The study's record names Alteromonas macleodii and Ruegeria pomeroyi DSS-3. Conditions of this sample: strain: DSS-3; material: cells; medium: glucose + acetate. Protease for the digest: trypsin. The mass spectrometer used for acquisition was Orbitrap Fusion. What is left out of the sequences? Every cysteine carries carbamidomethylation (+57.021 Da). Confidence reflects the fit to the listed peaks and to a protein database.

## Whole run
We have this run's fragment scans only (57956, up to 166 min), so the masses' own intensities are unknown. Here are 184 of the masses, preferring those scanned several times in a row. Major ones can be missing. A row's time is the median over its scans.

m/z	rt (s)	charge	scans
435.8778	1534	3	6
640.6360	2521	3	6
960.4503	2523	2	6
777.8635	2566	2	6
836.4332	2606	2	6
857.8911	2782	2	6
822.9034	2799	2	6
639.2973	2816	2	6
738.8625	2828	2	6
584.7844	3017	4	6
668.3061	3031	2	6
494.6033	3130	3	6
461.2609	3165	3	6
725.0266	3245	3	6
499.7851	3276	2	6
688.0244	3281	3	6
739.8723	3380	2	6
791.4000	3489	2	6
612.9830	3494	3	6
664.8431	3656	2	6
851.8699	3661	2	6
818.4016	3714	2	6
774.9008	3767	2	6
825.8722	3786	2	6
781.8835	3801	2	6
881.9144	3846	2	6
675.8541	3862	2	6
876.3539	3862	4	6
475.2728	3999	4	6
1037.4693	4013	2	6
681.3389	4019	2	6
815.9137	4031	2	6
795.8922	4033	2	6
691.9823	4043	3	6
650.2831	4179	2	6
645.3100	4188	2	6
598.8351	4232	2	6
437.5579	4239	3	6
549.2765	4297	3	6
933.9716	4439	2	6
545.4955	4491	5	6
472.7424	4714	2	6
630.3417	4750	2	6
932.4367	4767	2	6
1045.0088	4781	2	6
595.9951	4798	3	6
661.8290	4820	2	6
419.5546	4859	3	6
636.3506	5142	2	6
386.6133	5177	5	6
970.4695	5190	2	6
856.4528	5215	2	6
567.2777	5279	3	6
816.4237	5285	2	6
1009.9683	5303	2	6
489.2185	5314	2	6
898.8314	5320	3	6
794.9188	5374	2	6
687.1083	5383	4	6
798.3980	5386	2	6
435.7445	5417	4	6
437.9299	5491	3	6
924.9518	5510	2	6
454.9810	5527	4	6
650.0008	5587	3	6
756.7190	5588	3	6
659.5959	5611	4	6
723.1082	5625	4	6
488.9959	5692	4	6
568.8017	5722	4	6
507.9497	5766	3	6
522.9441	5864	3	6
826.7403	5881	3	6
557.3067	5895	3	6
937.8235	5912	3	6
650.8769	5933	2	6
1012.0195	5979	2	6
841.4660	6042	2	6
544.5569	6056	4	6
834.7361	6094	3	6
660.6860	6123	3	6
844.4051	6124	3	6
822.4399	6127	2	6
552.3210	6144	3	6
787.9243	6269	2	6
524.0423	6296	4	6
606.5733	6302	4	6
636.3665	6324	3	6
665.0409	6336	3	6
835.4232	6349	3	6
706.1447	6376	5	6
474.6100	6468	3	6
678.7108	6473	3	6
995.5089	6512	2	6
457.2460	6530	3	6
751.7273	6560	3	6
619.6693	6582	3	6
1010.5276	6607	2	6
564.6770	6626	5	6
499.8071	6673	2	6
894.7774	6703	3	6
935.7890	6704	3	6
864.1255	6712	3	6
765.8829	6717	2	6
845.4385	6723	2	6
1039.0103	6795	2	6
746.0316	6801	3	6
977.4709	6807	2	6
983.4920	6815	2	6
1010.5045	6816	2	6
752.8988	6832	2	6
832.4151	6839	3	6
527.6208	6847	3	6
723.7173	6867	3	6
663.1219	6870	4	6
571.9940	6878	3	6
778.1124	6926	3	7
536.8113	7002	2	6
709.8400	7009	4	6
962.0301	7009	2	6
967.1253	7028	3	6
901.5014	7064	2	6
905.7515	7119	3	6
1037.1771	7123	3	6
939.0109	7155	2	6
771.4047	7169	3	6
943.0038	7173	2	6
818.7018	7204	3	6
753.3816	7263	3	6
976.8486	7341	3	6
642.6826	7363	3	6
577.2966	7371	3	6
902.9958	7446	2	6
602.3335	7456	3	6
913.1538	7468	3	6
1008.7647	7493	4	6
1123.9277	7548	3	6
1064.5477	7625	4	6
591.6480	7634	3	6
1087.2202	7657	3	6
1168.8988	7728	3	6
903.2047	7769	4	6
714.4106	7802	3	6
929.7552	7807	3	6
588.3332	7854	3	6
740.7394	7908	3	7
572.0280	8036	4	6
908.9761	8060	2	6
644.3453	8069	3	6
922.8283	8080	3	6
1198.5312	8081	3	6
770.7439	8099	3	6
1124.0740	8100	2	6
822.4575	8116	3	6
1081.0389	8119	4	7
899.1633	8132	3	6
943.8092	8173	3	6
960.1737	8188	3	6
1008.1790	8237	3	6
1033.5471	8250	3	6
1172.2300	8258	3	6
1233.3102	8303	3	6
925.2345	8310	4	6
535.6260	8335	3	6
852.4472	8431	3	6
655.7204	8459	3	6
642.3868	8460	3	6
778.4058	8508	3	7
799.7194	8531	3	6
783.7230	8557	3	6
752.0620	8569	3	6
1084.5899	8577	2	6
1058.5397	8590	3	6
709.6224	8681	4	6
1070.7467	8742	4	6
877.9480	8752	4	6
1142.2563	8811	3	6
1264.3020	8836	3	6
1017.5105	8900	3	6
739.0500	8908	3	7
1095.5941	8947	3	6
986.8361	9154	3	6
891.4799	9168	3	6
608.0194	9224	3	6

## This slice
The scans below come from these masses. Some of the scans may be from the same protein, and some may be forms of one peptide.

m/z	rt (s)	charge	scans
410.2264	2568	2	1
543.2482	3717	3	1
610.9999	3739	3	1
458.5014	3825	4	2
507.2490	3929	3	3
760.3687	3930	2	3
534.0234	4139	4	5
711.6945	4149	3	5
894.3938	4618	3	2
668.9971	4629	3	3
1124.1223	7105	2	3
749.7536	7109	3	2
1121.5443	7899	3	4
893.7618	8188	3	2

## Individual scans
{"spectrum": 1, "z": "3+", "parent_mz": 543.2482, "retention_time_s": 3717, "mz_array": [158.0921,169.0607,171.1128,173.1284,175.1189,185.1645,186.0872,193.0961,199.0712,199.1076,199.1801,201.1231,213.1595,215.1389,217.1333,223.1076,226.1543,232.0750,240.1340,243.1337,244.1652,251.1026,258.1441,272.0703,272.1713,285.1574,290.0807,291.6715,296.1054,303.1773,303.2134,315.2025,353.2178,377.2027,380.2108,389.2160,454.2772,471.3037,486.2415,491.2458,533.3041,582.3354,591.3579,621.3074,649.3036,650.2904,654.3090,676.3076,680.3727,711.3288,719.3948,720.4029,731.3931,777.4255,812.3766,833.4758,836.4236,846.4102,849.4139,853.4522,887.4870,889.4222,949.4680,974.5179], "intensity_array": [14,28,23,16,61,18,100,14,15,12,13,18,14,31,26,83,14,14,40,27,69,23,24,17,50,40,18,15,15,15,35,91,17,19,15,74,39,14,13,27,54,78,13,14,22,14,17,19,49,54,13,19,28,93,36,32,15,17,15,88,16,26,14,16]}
Rank 1: ANVLECETGYNTEK
Confidence in the match: 0.99
Protein: Branched-chain amino acid ABC transporter, periplasmic branched-chain amino acid binding protein, putative (SPO3291, Q5LNC1)
Peak annotations: y3 = 377.2027, y4 = 491.2458, y5 = 654.3090, y6 = 711.3288, y7 = 812.3766, b2 = 186.0872, b3 = 285.1574, y2-H2O = 258.1441, b2-NH3 = 169.0607, a2 = 158.0921

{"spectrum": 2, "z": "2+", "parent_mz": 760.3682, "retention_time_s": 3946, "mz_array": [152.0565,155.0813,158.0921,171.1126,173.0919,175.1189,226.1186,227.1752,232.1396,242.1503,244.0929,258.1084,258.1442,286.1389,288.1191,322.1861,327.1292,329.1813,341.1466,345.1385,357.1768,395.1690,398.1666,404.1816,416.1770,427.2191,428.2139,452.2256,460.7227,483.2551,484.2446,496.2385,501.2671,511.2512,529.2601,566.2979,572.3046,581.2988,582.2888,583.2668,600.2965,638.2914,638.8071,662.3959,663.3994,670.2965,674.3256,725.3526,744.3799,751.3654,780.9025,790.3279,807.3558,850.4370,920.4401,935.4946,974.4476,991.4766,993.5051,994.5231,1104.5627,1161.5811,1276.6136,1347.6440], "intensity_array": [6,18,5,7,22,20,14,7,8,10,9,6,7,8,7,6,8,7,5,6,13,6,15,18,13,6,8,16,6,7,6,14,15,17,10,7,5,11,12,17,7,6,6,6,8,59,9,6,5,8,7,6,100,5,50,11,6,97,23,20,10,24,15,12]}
Rank 1: ATADGIAIHSMGYGR
Confidence in the match: 0.99
Protein: Branched-chain amino acid ABC transporter, periplasmic branched-chain amino acid binding protein, putative (SPO3291, Q5LNC1)
Peak annotations: y1 = 175.1189, y2 = 232.1396, y4 = 452.2256, y5 = 583.2668, y6 = 670.2965, y7 = 807.3558, y7++ = 404.1816, y8 = 920.4401, y8++ = 460.7227, y9 = 991.4766, y9++ = 496.2385, y10 = 1104.5627, y11 = 1161.5811, y11++ = 581.2988, y12 = 1276.6136, y12++ = 638.8071, y13 = 1347.6440, y13++ = 674.3256, b2 = 173.0919, b5 = 416.1770, b6 = 529.2601, b7 = 600.2965, b9 = 850.4370, y1-NH3 = 158.0921, y7-NH3 = 790.3279, y9-NH3 = 974.4476, b2-H2O = 155.0813, b3-H2O = 226.1186, b4-H2O = 341.1466, b5-H2O = 398.1666, b6-H2O = 511.2512, b7-H2O = 582.2888, a6 = 501.2671, a7 = 572.3046, prec-H2O++ = 751.3654, internal GI = 171.1126, internal GIA = 242.1503, internal ADG = 244.0929, internal DGI = 286.1389, internal TAD = 288.1191, internal AIH = 322.1861, internal TADG = 345.1385, internal ADGI = 357.1768

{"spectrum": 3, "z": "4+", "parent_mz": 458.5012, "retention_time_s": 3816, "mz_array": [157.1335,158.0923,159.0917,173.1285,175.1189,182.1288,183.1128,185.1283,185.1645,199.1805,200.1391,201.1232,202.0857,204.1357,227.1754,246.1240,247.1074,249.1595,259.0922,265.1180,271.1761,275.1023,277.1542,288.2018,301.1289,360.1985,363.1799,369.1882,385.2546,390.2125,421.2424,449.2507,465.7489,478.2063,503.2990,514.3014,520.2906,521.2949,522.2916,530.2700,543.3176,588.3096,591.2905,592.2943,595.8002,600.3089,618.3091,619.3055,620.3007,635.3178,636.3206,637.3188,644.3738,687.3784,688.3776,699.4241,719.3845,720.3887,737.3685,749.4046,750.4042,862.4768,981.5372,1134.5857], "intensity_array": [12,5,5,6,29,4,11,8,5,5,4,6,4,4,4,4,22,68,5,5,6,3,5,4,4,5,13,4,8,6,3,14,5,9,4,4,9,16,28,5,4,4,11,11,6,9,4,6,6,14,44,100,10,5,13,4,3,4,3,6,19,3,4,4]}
Rank 1: IALVYHNSAYGKEPIR
Confidence in the match: 0.99
Protein: Branched-chain amino acid ABC transporter, periplasmic branched-chain amino acid binding protein, putative (SPO3291, Q5LNC1)
Peak annotations: y1 = 175.1189, y2 = 288.2018, y3 = 385.2546, y4 = 514.3014, y6 = 699.4241, y7 = 862.4768, y10 = 1134.5857, y11++ = 636.3206, b2 = 185.1283, y1-NH3 = 158.0923, y2-NH3 = 271.1761, a2 = 157.1335

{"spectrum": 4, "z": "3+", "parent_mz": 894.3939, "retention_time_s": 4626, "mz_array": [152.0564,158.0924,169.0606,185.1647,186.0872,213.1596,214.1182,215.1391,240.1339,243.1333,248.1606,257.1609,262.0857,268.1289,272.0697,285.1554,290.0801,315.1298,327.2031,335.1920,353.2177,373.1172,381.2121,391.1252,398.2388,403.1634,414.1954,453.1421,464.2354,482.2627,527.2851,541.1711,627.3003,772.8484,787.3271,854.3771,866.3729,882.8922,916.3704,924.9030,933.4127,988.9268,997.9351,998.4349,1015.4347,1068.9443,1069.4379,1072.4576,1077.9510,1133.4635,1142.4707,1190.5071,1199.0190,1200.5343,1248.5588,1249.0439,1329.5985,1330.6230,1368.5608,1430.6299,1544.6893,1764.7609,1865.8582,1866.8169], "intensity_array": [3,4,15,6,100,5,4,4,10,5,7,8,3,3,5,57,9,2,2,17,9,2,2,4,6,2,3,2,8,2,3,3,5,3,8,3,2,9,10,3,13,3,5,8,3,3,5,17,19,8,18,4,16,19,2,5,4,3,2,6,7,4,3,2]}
Compared with scan 1, the neutral mass is about 1053.44 Da heavier. Shared peaks include that scan's b2 and b3. Moved by the same mass: scan 1's y4 to 1544.6893 (y13 here), y6 to 1764.7609 (y15 here).
Rank 1: ANVLECETGYNTEKGVECYESTK
Confidence in the match: 0.99
Protein: Branched-chain amino acid ABC transporter, periplasmic branched-chain amino acid binding protein, putative (SPO3291, Q5LNC1)
Peak annotations: y2 = 248.1606, y3 = 335.1920, y4 = 464.2354, y5 = 627.3003, y6 = 787.3271, y7 = 916.3704, y8 = 1015.4347, y9 = 1072.4576, y11 = 1329.5985, y13 = 1544.6893, y13++ = 772.8484, y14++ = 854.3771, y15 = 1764.7609, y15++ = 882.8922, y16++ = 933.4127, y17++ = 997.9351, y18++ = 1077.9510, y19++ = 1142.4707, y20++ = 1199.0190, y21++ = 1248.5588, b2 = 186.0872, b3 = 285.1554, b4 = 398.2388, b5 = 527.2851, y16-NH3++ = 924.9030, y17-H2O++ = 988.9268, y18-H2O++ = 1068.9443, y18-NH3++ = 1069.4379, y19-H2O++ = 1133.4635, y20-NH3++ = 1190.5071, b2-NH3 = 169.0606, b3-NH3 = 268.1289, b4-NH3 = 381.2121, a2 = 158.0924, a3 = 257.1609, internal VL-CO = 185.1647, internal VL = 213.1596, internal NV = 214.1182, internal LE-CO = 215.1391, internal LE = 243.1333, internal EC-CO = 262.0857, internal EC-H2O = 272.0697, internal EC = 290.0801, internal NVL = 327.2031, internal CET-H2O = 373.1172, internal CET = 391.1252, internal LEC = 403.1634, internal ECY = 453.1421, y17++ isotope = 998.4349

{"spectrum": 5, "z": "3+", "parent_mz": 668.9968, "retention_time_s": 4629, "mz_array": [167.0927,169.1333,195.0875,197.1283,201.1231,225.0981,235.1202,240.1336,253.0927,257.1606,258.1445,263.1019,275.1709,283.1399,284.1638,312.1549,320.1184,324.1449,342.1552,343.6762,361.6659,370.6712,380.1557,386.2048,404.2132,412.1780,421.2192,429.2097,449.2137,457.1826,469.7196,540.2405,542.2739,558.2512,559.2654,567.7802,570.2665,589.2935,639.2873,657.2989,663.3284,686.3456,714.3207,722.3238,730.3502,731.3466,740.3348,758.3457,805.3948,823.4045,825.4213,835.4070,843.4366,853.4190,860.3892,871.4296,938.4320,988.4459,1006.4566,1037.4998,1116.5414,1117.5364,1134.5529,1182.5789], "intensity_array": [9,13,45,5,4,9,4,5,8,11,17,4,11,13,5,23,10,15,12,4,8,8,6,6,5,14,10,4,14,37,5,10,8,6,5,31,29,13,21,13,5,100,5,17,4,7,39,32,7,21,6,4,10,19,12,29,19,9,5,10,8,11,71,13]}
Rank 1: HGFDLSTLPVDHPGQEQK
Confidence in the match: 0.99
Protein: Branched-chain amino acid ABC transporter, periplasmic branched-chain amino acid binding protein, putative (SPO3291, Q5LNC1)
Peak annotations: y2 = 275.1709, y3 = 404.2132, y5 = 589.2935, y6 = 686.3456, y6++ = 343.6762, y7 = 823.4045, y8 = 938.4320, y8++ = 469.7196, y9 = 1037.4998, y10 = 1134.5529, y10++ = 567.7802, b2 = 195.0875, b3 = 342.1552, b4 = 457.1826, b5 = 570.2665, b6 = 657.2989, b7 = 758.3457, b8 = 871.4296, b11 = 1182.5789, y2-H2O = 257.1606, y2-NH3 = 258.1445, y3-H2O = 386.2048, y7-H2O = 805.3948, y10-H2O = 1116.5414, y10-NH3 = 1117.5364, y10-NH3++ = 559.2654, b3-H2O = 324.1449, b6-H2O = 639.2873, b7-H2O = 740.3348, b7-H2O++ = 370.6712, b8-H2O = 853.4190, a2 = 167.0927, a5 = 542.2739, a7 = 730.3502, a8 = 843.4366, internal PV-CO = 169.1333, internal PV = 197.1283, internal LS = 201.1231, internal DH-CO = 225.0981, internal HP = 235.1202, internal DH = 253.0927, internal FD = 263.1019, internal PGQ = 283.1399, internal PVD = 312.1549, internal PVDH = 449.2137, internal PGQEQ = 540.2405

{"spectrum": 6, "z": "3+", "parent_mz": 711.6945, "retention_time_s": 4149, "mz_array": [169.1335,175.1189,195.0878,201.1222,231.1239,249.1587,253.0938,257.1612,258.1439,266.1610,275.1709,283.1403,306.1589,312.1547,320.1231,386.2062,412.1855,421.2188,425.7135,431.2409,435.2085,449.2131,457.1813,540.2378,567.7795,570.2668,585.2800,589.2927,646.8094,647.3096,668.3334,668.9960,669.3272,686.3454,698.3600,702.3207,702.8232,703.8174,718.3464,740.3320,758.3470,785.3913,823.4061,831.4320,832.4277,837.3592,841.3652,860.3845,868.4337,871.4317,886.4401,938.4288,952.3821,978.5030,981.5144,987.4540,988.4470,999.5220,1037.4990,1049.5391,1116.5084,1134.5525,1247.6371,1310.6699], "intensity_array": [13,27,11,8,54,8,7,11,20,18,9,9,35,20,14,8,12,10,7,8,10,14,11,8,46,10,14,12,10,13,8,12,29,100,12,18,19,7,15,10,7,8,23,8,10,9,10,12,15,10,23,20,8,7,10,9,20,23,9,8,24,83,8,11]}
Compared with scan 5, this peptide measures about 128.09 Da heavier. The peaks in common include scan 5's y2, y5, y6, y7, y8, y9, y10 and y10++. Moved by the same mass: that scan's b4 to 585.2800 (b5 here), b5 to 698.3600 (b6 here), b6 to 785.3913 (b7 here), b7 to 886.4401 (b8 here), b8 to 999.5220 (b9 here).
Rank 1: KHGFDLSTLPVDHPGQEQK
Confidence in the match: 0.99
Protein: Branched-chain amino acid ABC transporter, periplasmic branched-chain amino acid binding protein, putative (SPO3291, Q5LNC1)
Peak annotations: y2 = 275.1709, y5 = 589.2927, y6 = 686.3454, y7 = 823.4061, y8 = 938.4288, y9 = 1037.4990, y10 = 1134.5525, y10++ = 567.7795, y11 = 1247.6371, y18+++ = 668.9960, b2 = 266.1610, b5 = 585.2800, b6 = 698.3600, b7 = 785.3913, b8 = 886.4401, b9 = 999.5220, b12 = 1310.6699, y2-H2O = 257.1612, y2-NH3 = 258.1439, y3-H2O = 386.2062, y6-H2O = 668.3334, b3-NH3 = 306.1589, b8-H2O = 868.4337, b8-NH3++ = 435.2085, b9-H2O = 981.5144, internal HG = 195.0878, internal LS = 201.1222, internal DH = 253.0938, internal PGQ = 283.1403, internal PVD = 312.1547, internal GFD = 320.1231, internal PVDH = 449.2131, internal HGFD = 457.1813, internal PGQEQ = 540.2378

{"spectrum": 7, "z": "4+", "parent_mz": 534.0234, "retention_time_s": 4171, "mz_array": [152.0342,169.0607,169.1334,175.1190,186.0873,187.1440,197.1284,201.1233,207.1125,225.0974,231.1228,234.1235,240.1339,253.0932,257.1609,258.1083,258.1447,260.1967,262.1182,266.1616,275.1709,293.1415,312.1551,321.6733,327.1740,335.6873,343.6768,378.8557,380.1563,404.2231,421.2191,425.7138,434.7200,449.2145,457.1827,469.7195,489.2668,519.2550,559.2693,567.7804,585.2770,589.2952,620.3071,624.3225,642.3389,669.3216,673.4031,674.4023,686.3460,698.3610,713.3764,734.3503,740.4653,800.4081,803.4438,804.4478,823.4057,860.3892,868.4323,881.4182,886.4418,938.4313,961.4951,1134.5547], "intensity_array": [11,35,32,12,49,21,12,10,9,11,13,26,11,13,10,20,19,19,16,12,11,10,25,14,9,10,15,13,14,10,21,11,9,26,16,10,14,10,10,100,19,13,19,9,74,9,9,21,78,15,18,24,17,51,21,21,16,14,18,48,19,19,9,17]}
Same neutral mass as scan 6, in a different charge state and at about the same time. Shared peaks include that scan's b8, y2, y5, y6, y7, y8, y10 and y10++.
Rank 1: KHGFDLSTLPVDHPGQEQK
Confidence in the match: 0.99
Protein: Branched-chain amino acid ABC transporter, periplasmic branched-chain amino acid binding protein, putative (SPO3291, Q5LNC1)
Peak annotations: y2 = 275.1709, y5 = 589.2952, y6 = 686.3460, y6++ = 343.6768, y7 = 823.4057, y8 = 938.4313, y8++ = 469.7195, y9++ = 519.2550, y10 = 1134.5547, y10++ = 567.7804, y10+++ = 378.8557, y11++ = 624.3225, b2 = 266.1616, b5 = 585.2770, b5++ = 293.1415, b6 = 698.3610, b8 = 886.4418, b17+++ = 620.3071, y2-H2O = 257.1609, y2-NH3 = 258.1447, y6-NH3 = 669.3216, y10-NH3++ = 559.2693, b8-H2O = 868.4323, b8-H2O++ = 434.7200, internal PVD = 312.1551, internal PVDH = 449.2145, internal HGFD = 457.1827

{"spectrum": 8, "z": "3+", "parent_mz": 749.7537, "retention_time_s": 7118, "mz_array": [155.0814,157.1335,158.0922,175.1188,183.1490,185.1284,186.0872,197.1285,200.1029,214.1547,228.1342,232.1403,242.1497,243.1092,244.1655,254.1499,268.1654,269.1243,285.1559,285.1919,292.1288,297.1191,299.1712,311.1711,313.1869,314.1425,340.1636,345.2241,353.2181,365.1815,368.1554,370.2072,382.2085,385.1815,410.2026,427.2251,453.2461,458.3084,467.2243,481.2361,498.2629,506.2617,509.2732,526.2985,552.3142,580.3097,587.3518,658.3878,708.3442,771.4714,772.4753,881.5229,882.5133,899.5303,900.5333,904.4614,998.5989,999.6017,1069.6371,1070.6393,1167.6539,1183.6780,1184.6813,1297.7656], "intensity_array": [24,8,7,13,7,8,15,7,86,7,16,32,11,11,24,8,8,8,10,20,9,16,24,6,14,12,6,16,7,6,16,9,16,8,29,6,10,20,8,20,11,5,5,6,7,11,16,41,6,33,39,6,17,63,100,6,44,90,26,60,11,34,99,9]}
Rank 1: GQGALVYQPLSTGITYQLIPK
Confidence in the match: 0.90
Protein: Branched-chain amino acid ABC transporter, periplasmic branched-chain amino acid binding protein, putative (SPO3291, Q5LNC1)
Peak annotations: y2 = 244.1655, b2 = 186.0872, b3 = 243.1092, b4 = 314.1425, b5 = 427.2251, b6 = 526.2985, y12-H2O++ = 658.3878, b4-NH3 = 297.1191, b5-NH3 = 410.2026, b6-NH3 = 509.2732, a2 = 158.0922
Probably co-isolated: GAALNAVQIAELLGR, 2+, precursor 748.43. Ions: y1 = 175.1188, b3 = 200.1029, y2 = 232.1403, b4 = 313.1869, y3 = 345.2241, y4 = 458.3084, b6 = 498.2629, y5 = 587.3518, y7 = 771.4714, y8 = 899.5303, y9 = 998.5989, y10 = 1069.6371, y11 = 1183.6780

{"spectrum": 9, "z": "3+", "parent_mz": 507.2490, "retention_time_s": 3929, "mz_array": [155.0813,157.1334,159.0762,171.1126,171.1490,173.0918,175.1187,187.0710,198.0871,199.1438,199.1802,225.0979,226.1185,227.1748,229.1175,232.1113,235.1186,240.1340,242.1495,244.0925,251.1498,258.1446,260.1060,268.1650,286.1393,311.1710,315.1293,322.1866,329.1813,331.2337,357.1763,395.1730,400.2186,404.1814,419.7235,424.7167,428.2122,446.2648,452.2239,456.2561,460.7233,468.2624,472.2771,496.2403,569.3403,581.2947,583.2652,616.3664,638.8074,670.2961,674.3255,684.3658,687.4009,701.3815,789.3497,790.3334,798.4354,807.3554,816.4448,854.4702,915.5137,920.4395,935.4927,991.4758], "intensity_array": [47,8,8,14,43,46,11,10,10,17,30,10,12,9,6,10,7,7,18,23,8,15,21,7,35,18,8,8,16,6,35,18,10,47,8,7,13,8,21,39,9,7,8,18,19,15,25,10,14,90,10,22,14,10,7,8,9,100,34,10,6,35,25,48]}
The same neutral mass as scan 2, in a different charge state and at about the same time. Recurring here: that scan's y7++, y8, y8++, y9, y9++, y11++, y12++ and y13++.
Rank 1: ATADGIAIHSMGYGR
Confidence in the match: 0.99
Protein: Branched-chain amino acid ABC transporter, periplasmic branched-chain amino acid binding protein, putative (SPO3291, Q5LNC1)
Peak annotations: y1 = 175.1187, y4 = 452.2239, y5 = 583.2652, y6 = 670.2961, y7 = 807.3554, y7++ = 404.1814, y8 = 920.4395, y8++ = 460.7233, y9 = 991.4758, y9++ = 496.2403, y11++ = 581.2947, y12++ = 638.8074, y13++ = 674.3255, b2 = 173.0918, y7-H2O = 789.3497, y7-NH3 = 790.3334, y7-H2O++ = 395.1730, b2-H2O = 155.0813, b3-H2O = 226.1185, internal GI = 171.1126, internal AD = 187.0710, internal HS = 225.0979, internal GIA = 242.1495, internal ADG = 244.0925, internal IH = 251.1498, internal DGI = 286.1393, internal AIH = 322.1866, internal ADGI = 357.1763
Probably co-isolated: ASGLDLPSPR, 2+, precursor 506.78. Ions: b2 = 159.0762, b4 = 329.1813, y4 = 456.2561, y5 = 569.3403, y6 = 684.3658, y8 = 854.4702

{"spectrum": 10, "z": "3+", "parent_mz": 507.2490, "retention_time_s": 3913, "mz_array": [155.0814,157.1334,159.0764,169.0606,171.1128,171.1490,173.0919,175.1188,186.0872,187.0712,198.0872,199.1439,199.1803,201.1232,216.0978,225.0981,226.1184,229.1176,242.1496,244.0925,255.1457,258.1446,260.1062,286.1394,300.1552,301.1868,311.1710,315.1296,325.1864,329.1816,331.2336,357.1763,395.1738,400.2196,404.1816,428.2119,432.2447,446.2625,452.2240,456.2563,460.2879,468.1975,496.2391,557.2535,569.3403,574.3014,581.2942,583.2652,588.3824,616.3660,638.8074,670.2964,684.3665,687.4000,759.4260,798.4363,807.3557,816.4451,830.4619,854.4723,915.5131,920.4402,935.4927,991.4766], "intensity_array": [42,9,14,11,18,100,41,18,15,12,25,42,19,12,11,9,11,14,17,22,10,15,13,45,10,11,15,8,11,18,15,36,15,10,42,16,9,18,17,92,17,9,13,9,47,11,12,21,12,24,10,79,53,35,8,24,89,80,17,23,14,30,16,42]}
The same precursor as scan 9 and at about the same time. Shared peaks include scan 9's y6, y7, y7++, y8, y9, y9++, y11++ and y12++.
Rank 1: ATADGIAIHSMGYGR
Confidence in the match: 0.99
Protein: Branched-chain amino acid ABC transporter, periplasmic branched-chain amino acid binding protein, putative (SPO3291, Q5LNC1)
Peak annotations: y1 = 175.1188, y4 = 452.2240, y5 = 583.2652, y6 = 670.2964, y7 = 807.3557, y7++ = 404.1816, y8 = 920.4402, y9 = 991.4766, y9++ = 496.2391, y11++ = 581.2942, y12++ = 638.8074, b2 = 173.0919, y7-H2O++ = 395.1738, b2-H2O = 155.0814, b3-H2O = 226.1184, internal GIA = 242.1496, internal ADG = 244.0925, internal DGI = 286.1394, internal ADGI = 357.1763
Probably co-isolated: ASGLDLPSPR, 2+, precursor 506.78. Ions: b2 = 159.0764, b3 = 216.0978, b4 = 329.1816, y4 = 456.2563, y5 = 569.3403, y6 = 684.3665, y8 = 854.4723

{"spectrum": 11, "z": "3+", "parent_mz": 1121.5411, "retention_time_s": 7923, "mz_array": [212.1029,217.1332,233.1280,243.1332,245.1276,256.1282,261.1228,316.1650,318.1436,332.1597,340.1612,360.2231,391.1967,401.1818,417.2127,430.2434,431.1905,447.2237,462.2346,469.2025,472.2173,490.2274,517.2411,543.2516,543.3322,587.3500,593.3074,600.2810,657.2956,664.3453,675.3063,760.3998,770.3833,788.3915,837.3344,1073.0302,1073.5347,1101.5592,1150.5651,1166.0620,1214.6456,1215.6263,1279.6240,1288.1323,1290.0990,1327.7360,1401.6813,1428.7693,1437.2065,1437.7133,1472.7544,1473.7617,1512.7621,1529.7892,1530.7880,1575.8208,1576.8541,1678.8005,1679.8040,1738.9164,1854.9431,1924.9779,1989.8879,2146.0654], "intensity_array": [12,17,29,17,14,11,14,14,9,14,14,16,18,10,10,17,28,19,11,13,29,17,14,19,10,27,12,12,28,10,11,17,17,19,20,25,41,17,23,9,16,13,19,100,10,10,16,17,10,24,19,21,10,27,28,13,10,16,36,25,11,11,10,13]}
Rank 1: TGPYAAGGIPFADGYADYFTLLNERDGGIGGVK
Confidence in the match: 0.90
Protein: Branched-chain amino acid ABC transporter, periplasmic branched-chain amino acid binding protein, putative (SPO3291, Q5LNC1)
Peak annotations: y4 = 360.2231, y7 = 587.3500, y11 = 1101.5592, y12 = 1214.6456, y13 = 1327.7360, y14 = 1428.7693, y16 = 1738.9164, y18 = 1924.9779, y20++ = 1073.0302, y22++ = 1166.0620, y24++ = 1288.1323, y27++ = 1401.6813, y28++ = 1437.2065, b3 = 256.1282, b5 = 490.2274, b8 = 675.3063, b9 = 788.3915, y24-NH3++ = 1279.6240, b4-H2O = 401.1818, b5-H2O = 472.2173, b6-H2O = 543.2516, b7-H2O = 600.2810, b8-H2O = 657.2956, b9-H2O = 770.3833, a5 = 462.2346, a9 = 760.3998, internal PF-CO = 217.1332, internal PY-CO = 233.1280, internal PF = 245.1276, internal PY = 261.1228, internal PFA = 316.1650, internal GPY = 318.1436, internal PYA = 332.1597, internal PFAD = 431.1905, internal PYAAGG = 517.2411, y20++ isotope = 1073.5347, y28++ isotope = 1437.7133

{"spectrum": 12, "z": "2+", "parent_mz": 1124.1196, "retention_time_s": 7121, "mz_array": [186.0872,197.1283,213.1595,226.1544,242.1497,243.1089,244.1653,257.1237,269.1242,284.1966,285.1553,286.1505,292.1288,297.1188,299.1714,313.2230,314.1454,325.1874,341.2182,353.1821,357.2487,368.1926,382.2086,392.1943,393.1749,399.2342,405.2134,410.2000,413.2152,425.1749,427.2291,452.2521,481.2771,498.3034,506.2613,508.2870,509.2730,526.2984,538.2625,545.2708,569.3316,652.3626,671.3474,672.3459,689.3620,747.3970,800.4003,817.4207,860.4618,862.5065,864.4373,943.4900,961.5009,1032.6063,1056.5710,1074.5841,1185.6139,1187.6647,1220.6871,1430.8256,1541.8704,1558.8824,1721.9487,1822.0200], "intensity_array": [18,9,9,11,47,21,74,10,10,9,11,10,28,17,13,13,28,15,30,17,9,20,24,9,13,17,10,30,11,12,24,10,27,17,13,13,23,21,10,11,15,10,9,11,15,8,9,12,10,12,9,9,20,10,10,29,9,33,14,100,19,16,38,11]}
The same neutral mass as scan 8, in a different charge state and at about the same time. Shared peaks include that scan's b2, b3, b4, b5, b6 and y2.
Rank 1: GQGALVYQPLSTGITYQLIPK
Confidence in the match: 0.98
Protein: Branched-chain amino acid ABC transporter, periplasmic branched-chain amino acid binding protein, putative (SPO3291, Q5LNC1)
Peak annotations: y2 = 244.1653, y3 = 357.2487, y7 = 862.5065, y9 = 1032.6063, y11 = 1220.6871, y13 = 1430.8256, y14 = 1558.8824, y15 = 1721.9487, b2 = 186.0872, b3 = 243.1089, b4 = 314.1454, b5 = 427.2291, b6 = 526.2984, b7 = 689.3620, b8 = 817.4207, y2-H2O = 226.1544, b4-NH3 = 297.1188, b5-NH3 = 410.2000, b6-H2O = 508.2870, b6-NH3 = 509.2730, b7-H2O = 671.3474, b8-NH3 = 800.4003, a4 = 286.1505, a5 = 399.2342, a6 = 498.3034, internal LV = 213.1595, internal QL = 242.1497, internal QGA = 257.1237, internal ALV = 284.1966, internal YQ = 292.1288, internal GALV = 341.2182, internal TYQ = 393.1749, internal YQL = 405.2134, internal ITYQ = 506.2613, internal PLSTGI = 569.3316

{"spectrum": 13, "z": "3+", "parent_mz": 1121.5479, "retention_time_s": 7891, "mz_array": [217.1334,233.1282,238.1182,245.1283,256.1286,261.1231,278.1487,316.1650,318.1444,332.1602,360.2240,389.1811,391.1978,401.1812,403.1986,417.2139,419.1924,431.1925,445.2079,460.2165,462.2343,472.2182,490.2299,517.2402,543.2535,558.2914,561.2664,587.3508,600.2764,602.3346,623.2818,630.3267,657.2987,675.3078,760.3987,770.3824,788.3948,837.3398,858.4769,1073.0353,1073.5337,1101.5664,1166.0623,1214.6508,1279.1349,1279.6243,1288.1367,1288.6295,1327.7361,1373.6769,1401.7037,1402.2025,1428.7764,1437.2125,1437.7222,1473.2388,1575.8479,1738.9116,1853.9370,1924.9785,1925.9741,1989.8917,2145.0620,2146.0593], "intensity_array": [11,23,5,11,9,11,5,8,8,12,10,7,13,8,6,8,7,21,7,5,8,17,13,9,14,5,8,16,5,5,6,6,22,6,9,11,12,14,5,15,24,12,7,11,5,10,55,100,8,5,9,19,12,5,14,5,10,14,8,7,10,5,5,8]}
Same precursor as scan 11. Recurring here: scan 11's y14, y16, y18, y20++, y22++, y24++, y27++ and y28++.
Rank 1: TGPYAAGGIPFADGYADYFTLLNERDGGIGGVK
Confidence in the match: 0.99
Protein: Branched-chain amino acid ABC transporter, periplasmic branched-chain amino acid binding protein, putative (SPO3291, Q5LNC1)
Peak annotations: y4 = 360.2240, y7 = 587.3508, y9 = 858.4769, y11 = 1101.5664, y12 = 1214.6508, y13 = 1327.7361, y14 = 1428.7764, y15 = 1575.8479, y16 = 1738.9116, y17 = 1853.9370, y18 = 1924.9785, y20 = 2145.0620, y20++ = 1073.0353, y22++ = 1166.0623, y24++ = 1288.1367, y27++ = 1401.7037, y28++ = 1437.2125, b3 = 256.1286, b4 = 419.1924, b5 = 490.2299, b6 = 561.2664, b8 = 675.3078, b9 = 788.3948, y24-H2O++ = 1279.1349, y24-NH3++ = 1279.6243, b3-H2O = 238.1182, b4-H2O = 401.1812, b5-H2O = 472.2182, b6-H2O = 543.2535, b7-H2O = 600.2764, b8-H2O = 657.2987, b9-H2O = 770.3824, a4 = 391.1978, a5 = 462.2343, a9 = 760.3987, internal PF-CO = 217.1334, internal PY-CO = 233.1282, internal PF = 245.1283, internal PY = 261.1231, internal PFA = 316.1650, internal GPY = 318.1444, internal PYA = 332.1602, internal GPYA = 389.1811, internal PYAA = 403.1986, internal PFAD = 431.1925, internal PYAAG = 460.2165, internal PYAAGG = 517.2402, y20++ isotope = 1073.5337, y24++ isotope = 1288.6295, y27++ isotope = 1402.2025, y28++ isotope = 1437.7222, y18 isotope = 1925.9741, y20 isotope = 2146.0593

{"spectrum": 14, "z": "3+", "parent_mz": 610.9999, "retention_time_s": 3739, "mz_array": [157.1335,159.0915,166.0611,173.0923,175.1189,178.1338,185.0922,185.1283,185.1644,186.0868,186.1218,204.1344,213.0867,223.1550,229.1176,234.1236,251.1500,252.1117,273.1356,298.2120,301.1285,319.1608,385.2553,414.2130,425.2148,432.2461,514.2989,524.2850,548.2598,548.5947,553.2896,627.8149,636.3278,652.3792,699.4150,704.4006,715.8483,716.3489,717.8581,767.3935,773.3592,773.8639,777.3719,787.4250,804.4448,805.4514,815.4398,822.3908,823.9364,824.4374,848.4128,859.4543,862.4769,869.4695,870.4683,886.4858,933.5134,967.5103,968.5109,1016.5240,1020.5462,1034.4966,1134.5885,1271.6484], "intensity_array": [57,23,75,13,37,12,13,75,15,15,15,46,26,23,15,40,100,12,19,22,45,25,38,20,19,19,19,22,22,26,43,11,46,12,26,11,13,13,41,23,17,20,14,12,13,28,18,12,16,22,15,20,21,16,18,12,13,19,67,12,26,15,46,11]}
The same neutral mass as scan 3, at another charge. Shared peaks include scan 3's b2, y1, y3, y4, y6, y7, y10 and y11++.
Rank 1: IALVYHNSAYGKEPIR
Confidence in the match: 0.99
Protein: Branched-chain amino acid ABC transporter, periplasmic branched-chain amino acid binding protein, putative (SPO3291, Q5LNC1)
Peak annotations: y1 = 175.1189, y3 = 385.2553, y4 = 514.2989, y6 = 699.4150, y7 = 862.4769, y8 = 933.5134, y9 = 1020.5462, y10 = 1134.5885, y11 = 1271.6484, y11++ = 636.3278, y12++ = 717.8581, y13++ = 767.3935, y14++ = 823.9364, y15++ = 859.4543, b2 = 185.1283, b3 = 298.2120, y11-NH3++ = 627.8149, a2 = 157.1335, y14++ isotope = 824.4374
Probably co-isolated: LAPDATNEEAYKVYSR, 3+, precursor 609.64. Ions: y3 = 425.2148, y4 = 524.2850, y5 = 652.3792, y6 = 815.4398

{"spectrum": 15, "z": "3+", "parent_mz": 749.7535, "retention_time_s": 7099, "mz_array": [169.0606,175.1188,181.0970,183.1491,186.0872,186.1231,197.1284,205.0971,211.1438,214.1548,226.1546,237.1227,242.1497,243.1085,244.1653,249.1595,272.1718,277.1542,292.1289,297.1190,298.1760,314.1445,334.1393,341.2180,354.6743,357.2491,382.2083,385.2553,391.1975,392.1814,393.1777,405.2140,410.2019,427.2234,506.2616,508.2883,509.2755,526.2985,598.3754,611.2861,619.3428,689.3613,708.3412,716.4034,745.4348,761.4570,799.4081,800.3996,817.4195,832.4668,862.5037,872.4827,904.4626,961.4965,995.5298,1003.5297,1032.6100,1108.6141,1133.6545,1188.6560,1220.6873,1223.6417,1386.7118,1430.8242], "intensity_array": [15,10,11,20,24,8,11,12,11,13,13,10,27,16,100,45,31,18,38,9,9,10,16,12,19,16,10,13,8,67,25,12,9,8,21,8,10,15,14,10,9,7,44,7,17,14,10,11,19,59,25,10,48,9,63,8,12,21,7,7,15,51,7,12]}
Same precursor as scan 8 and at about the same time. The peaks in common include that scan's b2, b3, b4, b6 and y2.
Rank 1: GQGALVYQPLSTGITYQLIPK
Confidence in the match: 0.99
Protein: Branched-chain amino acid ABC transporter, periplasmic branched-chain amino acid binding protein, putative (SPO3291, Q5LNC1)
Peak annotations: y2 = 244.1653, y3 = 357.2491, y6 = 761.4570, y7 = 862.5037, y9 = 1032.6100, y10 = 1133.6545, y11 = 1220.6873, y13 = 1430.8242, b2 = 186.0872, b3 = 243.1085, b4 = 314.1445, b6 = 526.2985, b7 = 689.3613, b8 = 817.4195, y2-H2O = 226.1546, b2-NH3 = 169.0606, b4-NH3 = 297.1190, b5-NH3 = 410.2019, b6-H2O = 508.2883, b6-NH3 = 509.2755, b8-H2O = 799.4081, b8-NH3 = 800.3996, internal GAL = 242.1497, internal PLS = 298.1760, internal GALV = 341.2180, internal VYQ = 391.1975, internal TYQ = 393.1777, internal YQL = 405.2140, internal ITYQ = 506.2616

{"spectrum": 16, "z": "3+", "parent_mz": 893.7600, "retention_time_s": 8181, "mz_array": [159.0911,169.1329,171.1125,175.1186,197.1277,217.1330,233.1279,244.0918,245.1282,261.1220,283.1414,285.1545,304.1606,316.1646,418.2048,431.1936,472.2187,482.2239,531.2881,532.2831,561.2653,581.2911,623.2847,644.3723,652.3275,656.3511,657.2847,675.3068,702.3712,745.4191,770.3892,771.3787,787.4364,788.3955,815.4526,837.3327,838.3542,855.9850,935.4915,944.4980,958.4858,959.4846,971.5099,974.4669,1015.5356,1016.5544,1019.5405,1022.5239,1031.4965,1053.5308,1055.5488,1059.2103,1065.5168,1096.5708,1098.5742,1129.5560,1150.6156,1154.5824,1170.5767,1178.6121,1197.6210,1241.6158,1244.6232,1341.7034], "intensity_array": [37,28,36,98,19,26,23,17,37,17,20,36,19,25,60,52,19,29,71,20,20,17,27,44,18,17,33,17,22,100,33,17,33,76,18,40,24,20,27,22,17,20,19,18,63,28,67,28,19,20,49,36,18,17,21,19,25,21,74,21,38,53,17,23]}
Compared with scan 11, this peptide measures about 683.34 Da lighter. The peaks in common include that scan's b8 and b9. Moved by the same mass: that scan's y11 to 418.2048 (y3 here), y14 to 745.4191 (y6 here), y18 to 1241.6158 (y10 here).
Rank 1: TGPYAAGGIPFADGYADYFTLLNER
Confidence in the match: 0.99
Protein: Branched-chain amino acid ABC transporter, periplasmic branched-chain amino acid binding protein, putative (SPO3291, Q5LNC1)
Peak annotations: y1 = 175.1186, y2 = 304.1606, y3 = 418.2048, y4 = 531.2881, y5 = 644.3723, y6 = 745.4191, y8 = 1055.5488, y9 = 1170.5767, y10 = 1241.6158, y18++ = 1031.4965, b6 = 561.2653, b8 = 675.3068, b9 = 788.3955, b5-H2O = 472.2187, b9-H2O = 770.3892, internal ADG = 244.0918, internal PFA = 316.1646, internal PFAD = 431.1936

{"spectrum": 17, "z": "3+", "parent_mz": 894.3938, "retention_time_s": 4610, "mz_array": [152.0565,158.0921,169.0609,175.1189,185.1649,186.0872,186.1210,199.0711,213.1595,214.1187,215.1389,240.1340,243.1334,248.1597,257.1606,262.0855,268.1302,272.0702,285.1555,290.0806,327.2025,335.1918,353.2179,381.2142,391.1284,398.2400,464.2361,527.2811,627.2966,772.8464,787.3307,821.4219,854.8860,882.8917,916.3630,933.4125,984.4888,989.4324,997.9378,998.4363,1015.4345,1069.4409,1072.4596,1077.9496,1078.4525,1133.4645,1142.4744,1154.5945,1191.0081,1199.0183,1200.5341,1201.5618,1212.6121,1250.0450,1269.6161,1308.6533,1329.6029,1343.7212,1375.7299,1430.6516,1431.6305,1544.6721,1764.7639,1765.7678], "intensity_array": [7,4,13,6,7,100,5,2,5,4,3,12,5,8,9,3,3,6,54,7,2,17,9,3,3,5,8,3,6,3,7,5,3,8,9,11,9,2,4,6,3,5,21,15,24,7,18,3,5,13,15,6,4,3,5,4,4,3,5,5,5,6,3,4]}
Same precursor as scan 4 and at about the same time. Recurring here: scan 4's y13++, y15, y15++, y16++, y17++, y18++, y19++ and y20++.
Rank 1: ANVLECETGYNTEKGVECYESTK
Confidence in the match: 0.99
Protein: Branched-chain amino acid ABC transporter, periplasmic branched-chain amino acid binding protein, putative (SPO3291, Q5LNC1)
Peak annotations: y2 = 248.1597, y3 = 335.1918, y4 = 464.2361, y5 = 627.2966, y6 = 787.3307, y7 = 916.3630, y8 = 1015.4345, y9 = 1072.4596, y10 = 1200.5341, y11 = 1329.6029, y12 = 1430.6516, y13 = 1544.6721, y13++ = 772.8464, y15 = 1764.7639, y15++ = 882.8917, y16++ = 933.4125, y17++ = 997.9378, y18++ = 1077.9496, y19++ = 1142.4744, y20++ = 1199.0183, b2 = 186.0872, b3 = 285.1555, b4 = 398.2400, b5 = 527.2811, y17-NH3++ = 989.4324, y18-NH3++ = 1069.4409, y19-H2O++ = 1133.4645, b2-NH3 = 169.0609, b3-NH3 = 268.1302, b4-NH3 = 381.2142, a2 = 158.0921, a3 = 257.1606, internal VL-CO = 185.1649, internal VL = 213.1595, internal NV = 214.1187, internal LE-CO = 215.1389, internal LE = 243.1334, internal EC-CO = 262.0855, internal EC-H2O = 272.0702, internal EC = 290.0806, internal NVL = 327.2025, internal CET = 391.1284, y17++ isotope = 998.4363, y18++ isotope = 1078.4525, y15 isotope = 1765.7678

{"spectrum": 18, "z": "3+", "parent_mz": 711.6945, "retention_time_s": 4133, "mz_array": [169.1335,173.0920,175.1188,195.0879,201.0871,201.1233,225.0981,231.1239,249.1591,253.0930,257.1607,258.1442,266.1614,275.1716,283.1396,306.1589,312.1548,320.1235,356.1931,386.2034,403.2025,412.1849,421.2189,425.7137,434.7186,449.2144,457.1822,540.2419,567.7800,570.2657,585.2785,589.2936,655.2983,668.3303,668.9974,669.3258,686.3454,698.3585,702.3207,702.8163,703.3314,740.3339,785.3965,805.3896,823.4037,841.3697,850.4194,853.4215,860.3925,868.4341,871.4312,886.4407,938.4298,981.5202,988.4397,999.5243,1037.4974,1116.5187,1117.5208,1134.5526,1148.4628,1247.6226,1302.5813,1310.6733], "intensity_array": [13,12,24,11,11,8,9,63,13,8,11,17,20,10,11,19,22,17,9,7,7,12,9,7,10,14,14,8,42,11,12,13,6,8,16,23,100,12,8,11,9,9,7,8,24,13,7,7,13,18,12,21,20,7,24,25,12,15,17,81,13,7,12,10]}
The same precursor as scan 6 and at about the same time. The peaks in common include that scan's y5, y6, y7, y8, y9, y10, y10++ and y18+++.
Rank 1: KHGFDLSTLPVDHPGQEQK
Confidence in the match: 0.99
Protein: Branched-chain amino acid ABC transporter, periplasmic branched-chain amino acid binding protein, putative (SPO3291, Q5LNC1)
Peak annotations: y2 = 275.1716, y5 = 589.2936, y6 = 686.3454, y7 = 823.4037, y8 = 938.4298, y9 = 1037.4974, y10 = 1134.5526, y10++ = 567.7800, y18+++ = 668.9974, b2 = 266.1614, b5 = 585.2785, b6 = 698.3585, b7 = 785.3965, b8 = 886.4407, b9 = 999.5243, b12 = 1310.6733, y2-H2O = 257.1607, y2-NH3 = 258.1442, y3-H2O = 386.2034, y6-H2O = 668.3303, y6-NH3 = 669.3258, y7-H2O = 805.3896, y7-H2O++ = 403.2025, y10-NH3 = 1117.5208, b3-NH3 = 306.1589, b8-H2O = 868.4341, b8-H2O++ = 434.7186, b9-H2O = 981.5202, internal HG = 195.0879, internal LS = 201.1233, internal DH-CO = 225.0981, internal DH = 253.0930, internal PGQ = 283.1396, internal PVD = 312.1548, internal GFD = 320.1235, internal PGQE = 412.1849, internal PVDH = 449.2144, internal HGFD = 457.1822, internal PGQEQ = 540.2419

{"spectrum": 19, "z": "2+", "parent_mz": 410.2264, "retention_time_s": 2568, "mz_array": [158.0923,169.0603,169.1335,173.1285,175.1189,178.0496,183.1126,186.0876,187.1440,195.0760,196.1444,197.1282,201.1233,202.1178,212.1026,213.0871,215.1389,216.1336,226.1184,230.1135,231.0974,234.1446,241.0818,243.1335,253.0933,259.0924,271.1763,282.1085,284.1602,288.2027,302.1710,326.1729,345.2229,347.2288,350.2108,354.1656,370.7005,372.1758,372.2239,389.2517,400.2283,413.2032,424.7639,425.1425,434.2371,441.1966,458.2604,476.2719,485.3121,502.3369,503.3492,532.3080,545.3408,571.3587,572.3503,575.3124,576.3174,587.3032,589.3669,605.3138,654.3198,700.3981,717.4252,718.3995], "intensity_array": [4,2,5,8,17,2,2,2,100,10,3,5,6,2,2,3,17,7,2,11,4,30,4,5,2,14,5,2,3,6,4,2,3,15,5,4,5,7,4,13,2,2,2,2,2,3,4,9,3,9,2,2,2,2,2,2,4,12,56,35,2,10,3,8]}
Rank 1: TLEELSK
Confidence in the match: 0.99
Protein: Branched-chain amino acid ABC transporter, periplasmic branched-chain amino acid binding protein, putative (SPO3291, Q5LNC1)
Peak annotations: y2 = 234.1446, y3 = 347.2288, y4 = 476.2719, y5 = 605.3138, y6 = 718.3995, b2 = 215.1389, y2-H2O = 216.1336, y4-H2O = 458.2604, y5-H2O = 587.3032, b2-H2O = 197.1282, b3-H2O = 326.1729, a2 = 187.1440, internal LS-CO = 173.1285, internal LS-H2O = 183.1126, internal LS = 201.1233, internal EE-CO = 231.0974, internal EE-H2O = 241.0818, internal LE = 243.1335, internal EE = 259.0924, internal LEE-H2O = 354.1656, internal LEE = 372.1758
Probably co-isolated: TQSLTIR, 2+, precursor 409.74. Ions: y1 = 175.1189, b2 = 230.1135, y2 = 288.2027, y3 = 389.2517, y4 = 502.3369, y5 = 589.3669, y6 = 717.4252

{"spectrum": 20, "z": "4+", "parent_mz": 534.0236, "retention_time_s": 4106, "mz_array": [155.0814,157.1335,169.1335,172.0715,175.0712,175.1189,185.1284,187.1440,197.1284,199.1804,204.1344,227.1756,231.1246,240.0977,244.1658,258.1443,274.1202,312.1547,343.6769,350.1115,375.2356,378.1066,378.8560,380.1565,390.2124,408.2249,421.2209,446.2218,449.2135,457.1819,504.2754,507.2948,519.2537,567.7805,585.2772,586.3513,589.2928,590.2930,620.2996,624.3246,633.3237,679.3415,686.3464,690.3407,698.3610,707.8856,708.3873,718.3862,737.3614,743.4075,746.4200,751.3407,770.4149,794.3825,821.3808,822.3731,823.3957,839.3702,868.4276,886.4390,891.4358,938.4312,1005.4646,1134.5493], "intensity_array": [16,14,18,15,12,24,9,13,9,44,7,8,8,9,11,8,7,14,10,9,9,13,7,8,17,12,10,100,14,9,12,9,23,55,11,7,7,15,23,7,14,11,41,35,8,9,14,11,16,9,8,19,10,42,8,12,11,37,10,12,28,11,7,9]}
The same precursor as scan 7. Recurring here: that scan's y6, y6++, y8, y9++, y10, y10++, y10+++ and y11++.
Rank 1: KHGFDLSTLPVDHPGQEQK
Confidence in the match: 0.99
Protein: Branched-chain amino acid ABC transporter, periplasmic branched-chain amino acid binding protein, putative (SPO3291, Q5LNC1)
Peak annotations: y5 = 589.2928, y6 = 686.3464, y6++ = 343.6769, y8 = 938.4312, y9++ = 519.2537, y10 = 1134.5493, y10++ = 567.7805, y10+++ = 378.8560, y11++ = 624.3246, b5 = 585.2772, b6 = 698.3610, b8 = 886.4390, y2-NH3 = 258.1443, b8-H2O = 868.4276, internal PVD = 312.1547, internal PVDH = 449.2135, internal HGFD = 457.1819

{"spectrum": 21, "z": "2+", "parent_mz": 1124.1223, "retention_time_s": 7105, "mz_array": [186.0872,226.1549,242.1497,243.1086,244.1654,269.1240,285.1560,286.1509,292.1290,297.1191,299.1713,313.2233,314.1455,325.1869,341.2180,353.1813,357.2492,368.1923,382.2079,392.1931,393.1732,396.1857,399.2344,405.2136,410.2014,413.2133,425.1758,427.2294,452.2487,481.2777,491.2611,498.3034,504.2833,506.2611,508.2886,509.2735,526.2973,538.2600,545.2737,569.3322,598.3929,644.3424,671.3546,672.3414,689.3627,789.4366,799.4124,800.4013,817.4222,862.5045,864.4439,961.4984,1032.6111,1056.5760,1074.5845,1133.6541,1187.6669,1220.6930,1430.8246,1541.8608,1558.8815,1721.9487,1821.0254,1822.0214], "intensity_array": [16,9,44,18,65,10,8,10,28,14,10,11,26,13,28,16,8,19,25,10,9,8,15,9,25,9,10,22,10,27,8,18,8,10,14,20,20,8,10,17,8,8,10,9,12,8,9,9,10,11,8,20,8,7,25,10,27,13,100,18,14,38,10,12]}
Same precursor as scan 12 and at about the same time. Recurring here: that scan's y2, y3, y7, y9, y11, y13, y14 and y15.
Rank 1: GQGALVYQPLSTGITYQLIPK
Confidence in the match: 0.98
Protein: Branched-chain amino acid ABC transporter, periplasmic branched-chain amino acid binding protein, putative (SPO3291, Q5LNC1)
Peak annotations: y2 = 244.1654, y3 = 357.2492, y5 = 598.3929, y7 = 862.5045, y9 = 1032.6111, y10 = 1133.6541, y11 = 1220.6930, y13 = 1430.8246, y14 = 1558.8815, y15 = 1721.9487, y16 = 1821.0254, b2 = 186.0872, b3 = 243.1086, b4 = 314.1455, b5 = 427.2294, b6 = 526.2973, b7 = 689.3627, b8 = 817.4222, y2-H2O = 226.1549, y14-NH3 = 1541.8608, b4-NH3 = 297.1191, b5-NH3 = 410.2014, b6-H2O = 508.2886, b6-NH3 = 509.2735, b7-H2O = 671.3546, b7-NH3 = 672.3414, b8-H2O = 799.4124, b8-NH3 = 800.4013, a4 = 286.1509, a5 = 399.2344, a6 = 498.3034, internal QL = 242.1497, internal YQ = 292.1290, internal GALV = 341.2180, internal YQL = 405.2136, internal LVYQ = 504.2833, internal ITYQ = 506.2611, internal PLSTGI = 569.3322, y16 isotope = 1822.0214

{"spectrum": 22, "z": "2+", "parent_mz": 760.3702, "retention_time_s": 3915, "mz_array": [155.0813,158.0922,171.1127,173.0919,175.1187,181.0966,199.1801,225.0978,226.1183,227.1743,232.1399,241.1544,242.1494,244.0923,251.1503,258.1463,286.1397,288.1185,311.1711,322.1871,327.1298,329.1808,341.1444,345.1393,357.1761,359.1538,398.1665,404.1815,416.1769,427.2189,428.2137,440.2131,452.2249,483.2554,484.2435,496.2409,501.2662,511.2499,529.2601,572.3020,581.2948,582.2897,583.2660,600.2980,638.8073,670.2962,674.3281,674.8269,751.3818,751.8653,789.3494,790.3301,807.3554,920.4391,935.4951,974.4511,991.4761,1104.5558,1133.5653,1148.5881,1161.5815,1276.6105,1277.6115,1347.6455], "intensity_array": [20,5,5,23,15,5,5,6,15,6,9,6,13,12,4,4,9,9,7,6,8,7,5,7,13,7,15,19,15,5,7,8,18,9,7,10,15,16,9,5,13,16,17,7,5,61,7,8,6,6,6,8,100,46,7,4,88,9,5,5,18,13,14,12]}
The same neutral mass as scan 9, at another charge and at about the same time. Shared peaks include scan 9's y7, y7++, y8, y9, y9++, y11++, y12++ and y13++.
Rank 1: ATADGIAIHSMGYGR
Confidence in the match: 0.99
Protein: Branched-chain amino acid ABC transporter, periplasmic branched-chain amino acid binding protein, putative (SPO3291, Q5LNC1)
Peak annotations: y1 = 175.1187, y2 = 232.1399, y4 = 452.2249, y5 = 583.2660, y6 = 670.2962, y7 = 807.3554, y7++ = 404.1815, y8 = 920.4391, y9 = 991.4761, y9++ = 496.2409, y10 = 1104.5558, y11 = 1161.5815, y11++ = 581.2948, y12 = 1276.6105, y12++ = 638.8073, y13 = 1347.6455, y13++ = 674.3281, b2 = 173.0919, b4 = 359.1538, b5 = 416.1769, b6 = 529.2601, b7 = 600.2980, y1-NH3 = 158.0922, y7-H2O = 789.3494, y7-NH3 = 790.3301, y9-NH3 = 974.4511, b2-H2O = 155.0813, b3-H2O = 226.1183, b4-H2O = 341.1444, b5-H2O = 398.1665, b6-H2O = 511.2499, b7-H2O = 582.2897, a6 = 501.2662, a7 = 572.3020, internal GI = 171.1127, internal HS = 225.0978, internal GIA = 242.1494, internal ADG = 244.0923, internal IH = 251.1503, internal DGI = 286.1397, internal TAD = 288.1185, internal AIH = 322.1871, internal TADG = 345.1393, internal ADGI = 357.1761, y13++ isotope = 674.8269, y12 isotope = 1277.6115

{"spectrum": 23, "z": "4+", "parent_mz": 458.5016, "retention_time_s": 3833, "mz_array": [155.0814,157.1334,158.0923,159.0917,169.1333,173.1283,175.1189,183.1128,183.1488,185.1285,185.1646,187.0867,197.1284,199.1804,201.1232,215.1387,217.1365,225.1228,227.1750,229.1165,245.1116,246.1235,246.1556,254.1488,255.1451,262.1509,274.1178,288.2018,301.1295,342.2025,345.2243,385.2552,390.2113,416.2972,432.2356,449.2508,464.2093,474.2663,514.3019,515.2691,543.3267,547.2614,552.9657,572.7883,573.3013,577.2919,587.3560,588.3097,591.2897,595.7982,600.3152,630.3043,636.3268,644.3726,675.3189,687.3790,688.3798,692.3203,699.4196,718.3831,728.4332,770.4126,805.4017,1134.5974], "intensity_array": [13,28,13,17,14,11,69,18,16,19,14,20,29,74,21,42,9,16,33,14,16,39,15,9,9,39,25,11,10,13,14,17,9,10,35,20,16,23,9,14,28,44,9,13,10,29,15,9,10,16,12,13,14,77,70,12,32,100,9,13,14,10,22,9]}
The same neutral mass as scan 14, at another charge, but 2 min later. Recurring here: that scan's b2, y1, y3, y4, y6, y10 and y11++.
Rank 1: IALVYHNSAYGKEPIR
Confidence in the match: 0.99
Protein: Branched-chain amino acid ABC transporter, periplasmic branched-chain amino acid binding protein, putative (SPO3291, Q5LNC1)
Peak annotations: y1 = 175.1189, y2 = 288.2018, y3 = 385.2552, y4 = 514.3019, y6 = 699.4196, y10 = 1134.5974, y11++ = 636.3268, y15+++ = 573.3013, b2 = 185.1285, b14+++ = 515.2691, b15+++ = 552.9657, y1-NH3 = 158.0923, a2 = 157.1334

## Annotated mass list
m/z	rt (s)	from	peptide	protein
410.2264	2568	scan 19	TLEELSK	Branched-chain amino acid ABC transporter, periplasmic branched-chain amino acid binding protein, putative (Q5LNC1)
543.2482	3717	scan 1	ANVLECETGYNTEK	Branched-chain amino acid ABC transporter, periplasmic branched-chain amino acid binding protein, putative (Q5LNC1)
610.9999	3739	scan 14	IALVYHNSAYGKEPIR	Branched-chain amino acid ABC transporter, periplasmic branched-chain amino acid binding protein, putative (Q5LNC1)
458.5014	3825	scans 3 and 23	IALVYHNSAYGKEPIR	Branched-chain amino acid ABC transporter, periplasmic branched-chain amino acid binding protein, putative (Q5LNC1)
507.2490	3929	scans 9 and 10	ATADGIAIHSMGYGR	Branched-chain amino acid ABC transporter, periplasmic branched-chain amino acid binding protein, putative (Q5LNC1)
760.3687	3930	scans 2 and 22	ATADGIAIHSMGYGR	Branched-chain amino acid ABC transporter, periplasmic branched-chain amino acid binding protein, putative (Q5LNC1)
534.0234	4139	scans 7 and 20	KHGFDLSTLPVDHPGQEQK	Branched-chain amino acid ABC transporter, periplasmic branched-chain amino acid binding protein, putative (Q5LNC1)
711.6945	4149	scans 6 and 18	KHGFDLSTLPVDHPGQEQK	Branched-chain amino acid ABC transporter, periplasmic branched-chain amino acid binding protein, putative (Q5LNC1)
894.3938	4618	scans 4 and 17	ANVLECETGYNTEKGVECYESTK	Branched-chain amino acid ABC transporter, periplasmic branched-chain amino acid binding protein, putative (Q5LNC1)
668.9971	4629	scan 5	HGFDLSTLPVDHPGQEQK	Branched-chain amino acid ABC transporter, periplasmic branched-chain amino acid binding protein, putative (Q5LNC1)
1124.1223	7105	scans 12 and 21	GQGALVYQPLSTGITYQLIPK	Branched-chain amino acid ABC transporter, periplasmic branched-chain amino acid binding protein, putative (Q5LNC1)
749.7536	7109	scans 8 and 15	GQGALVYQPLSTGITYQLIPK	Branched-chain amino acid ABC transporter, periplasmic branched-chain amino acid binding protein, putative (Q5LNC1)
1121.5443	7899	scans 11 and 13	TGPYAAGGIPFADGYADYFTLLNERDGGIGGVK	Branched-chain amino acid ABC transporter, periplasmic branched-chain amino acid binding protein, putative (Q5LNC1)
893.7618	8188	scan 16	TGPYAAGGIPFADGYADYFTLLNER	Branched-chain amino acid ABC transporter, periplasmic branched-chain amino acid binding protein, putative (Q5LNC1)

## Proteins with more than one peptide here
- Scans 1, 2, 3, 4, 5, 6, 7, 8, 9, 10, 11, 12, 13, 14, 15, 16, 17, 18, 19, 20, 21, 22 and 23: 10 peptides of Branched-chain amino acid ABC transporter, periplasmic branched-chain amino acid binding protein, putative (SPO3291, Q5LNC1). These scans cover residues 32-123 and 166-207 of its 427 residues.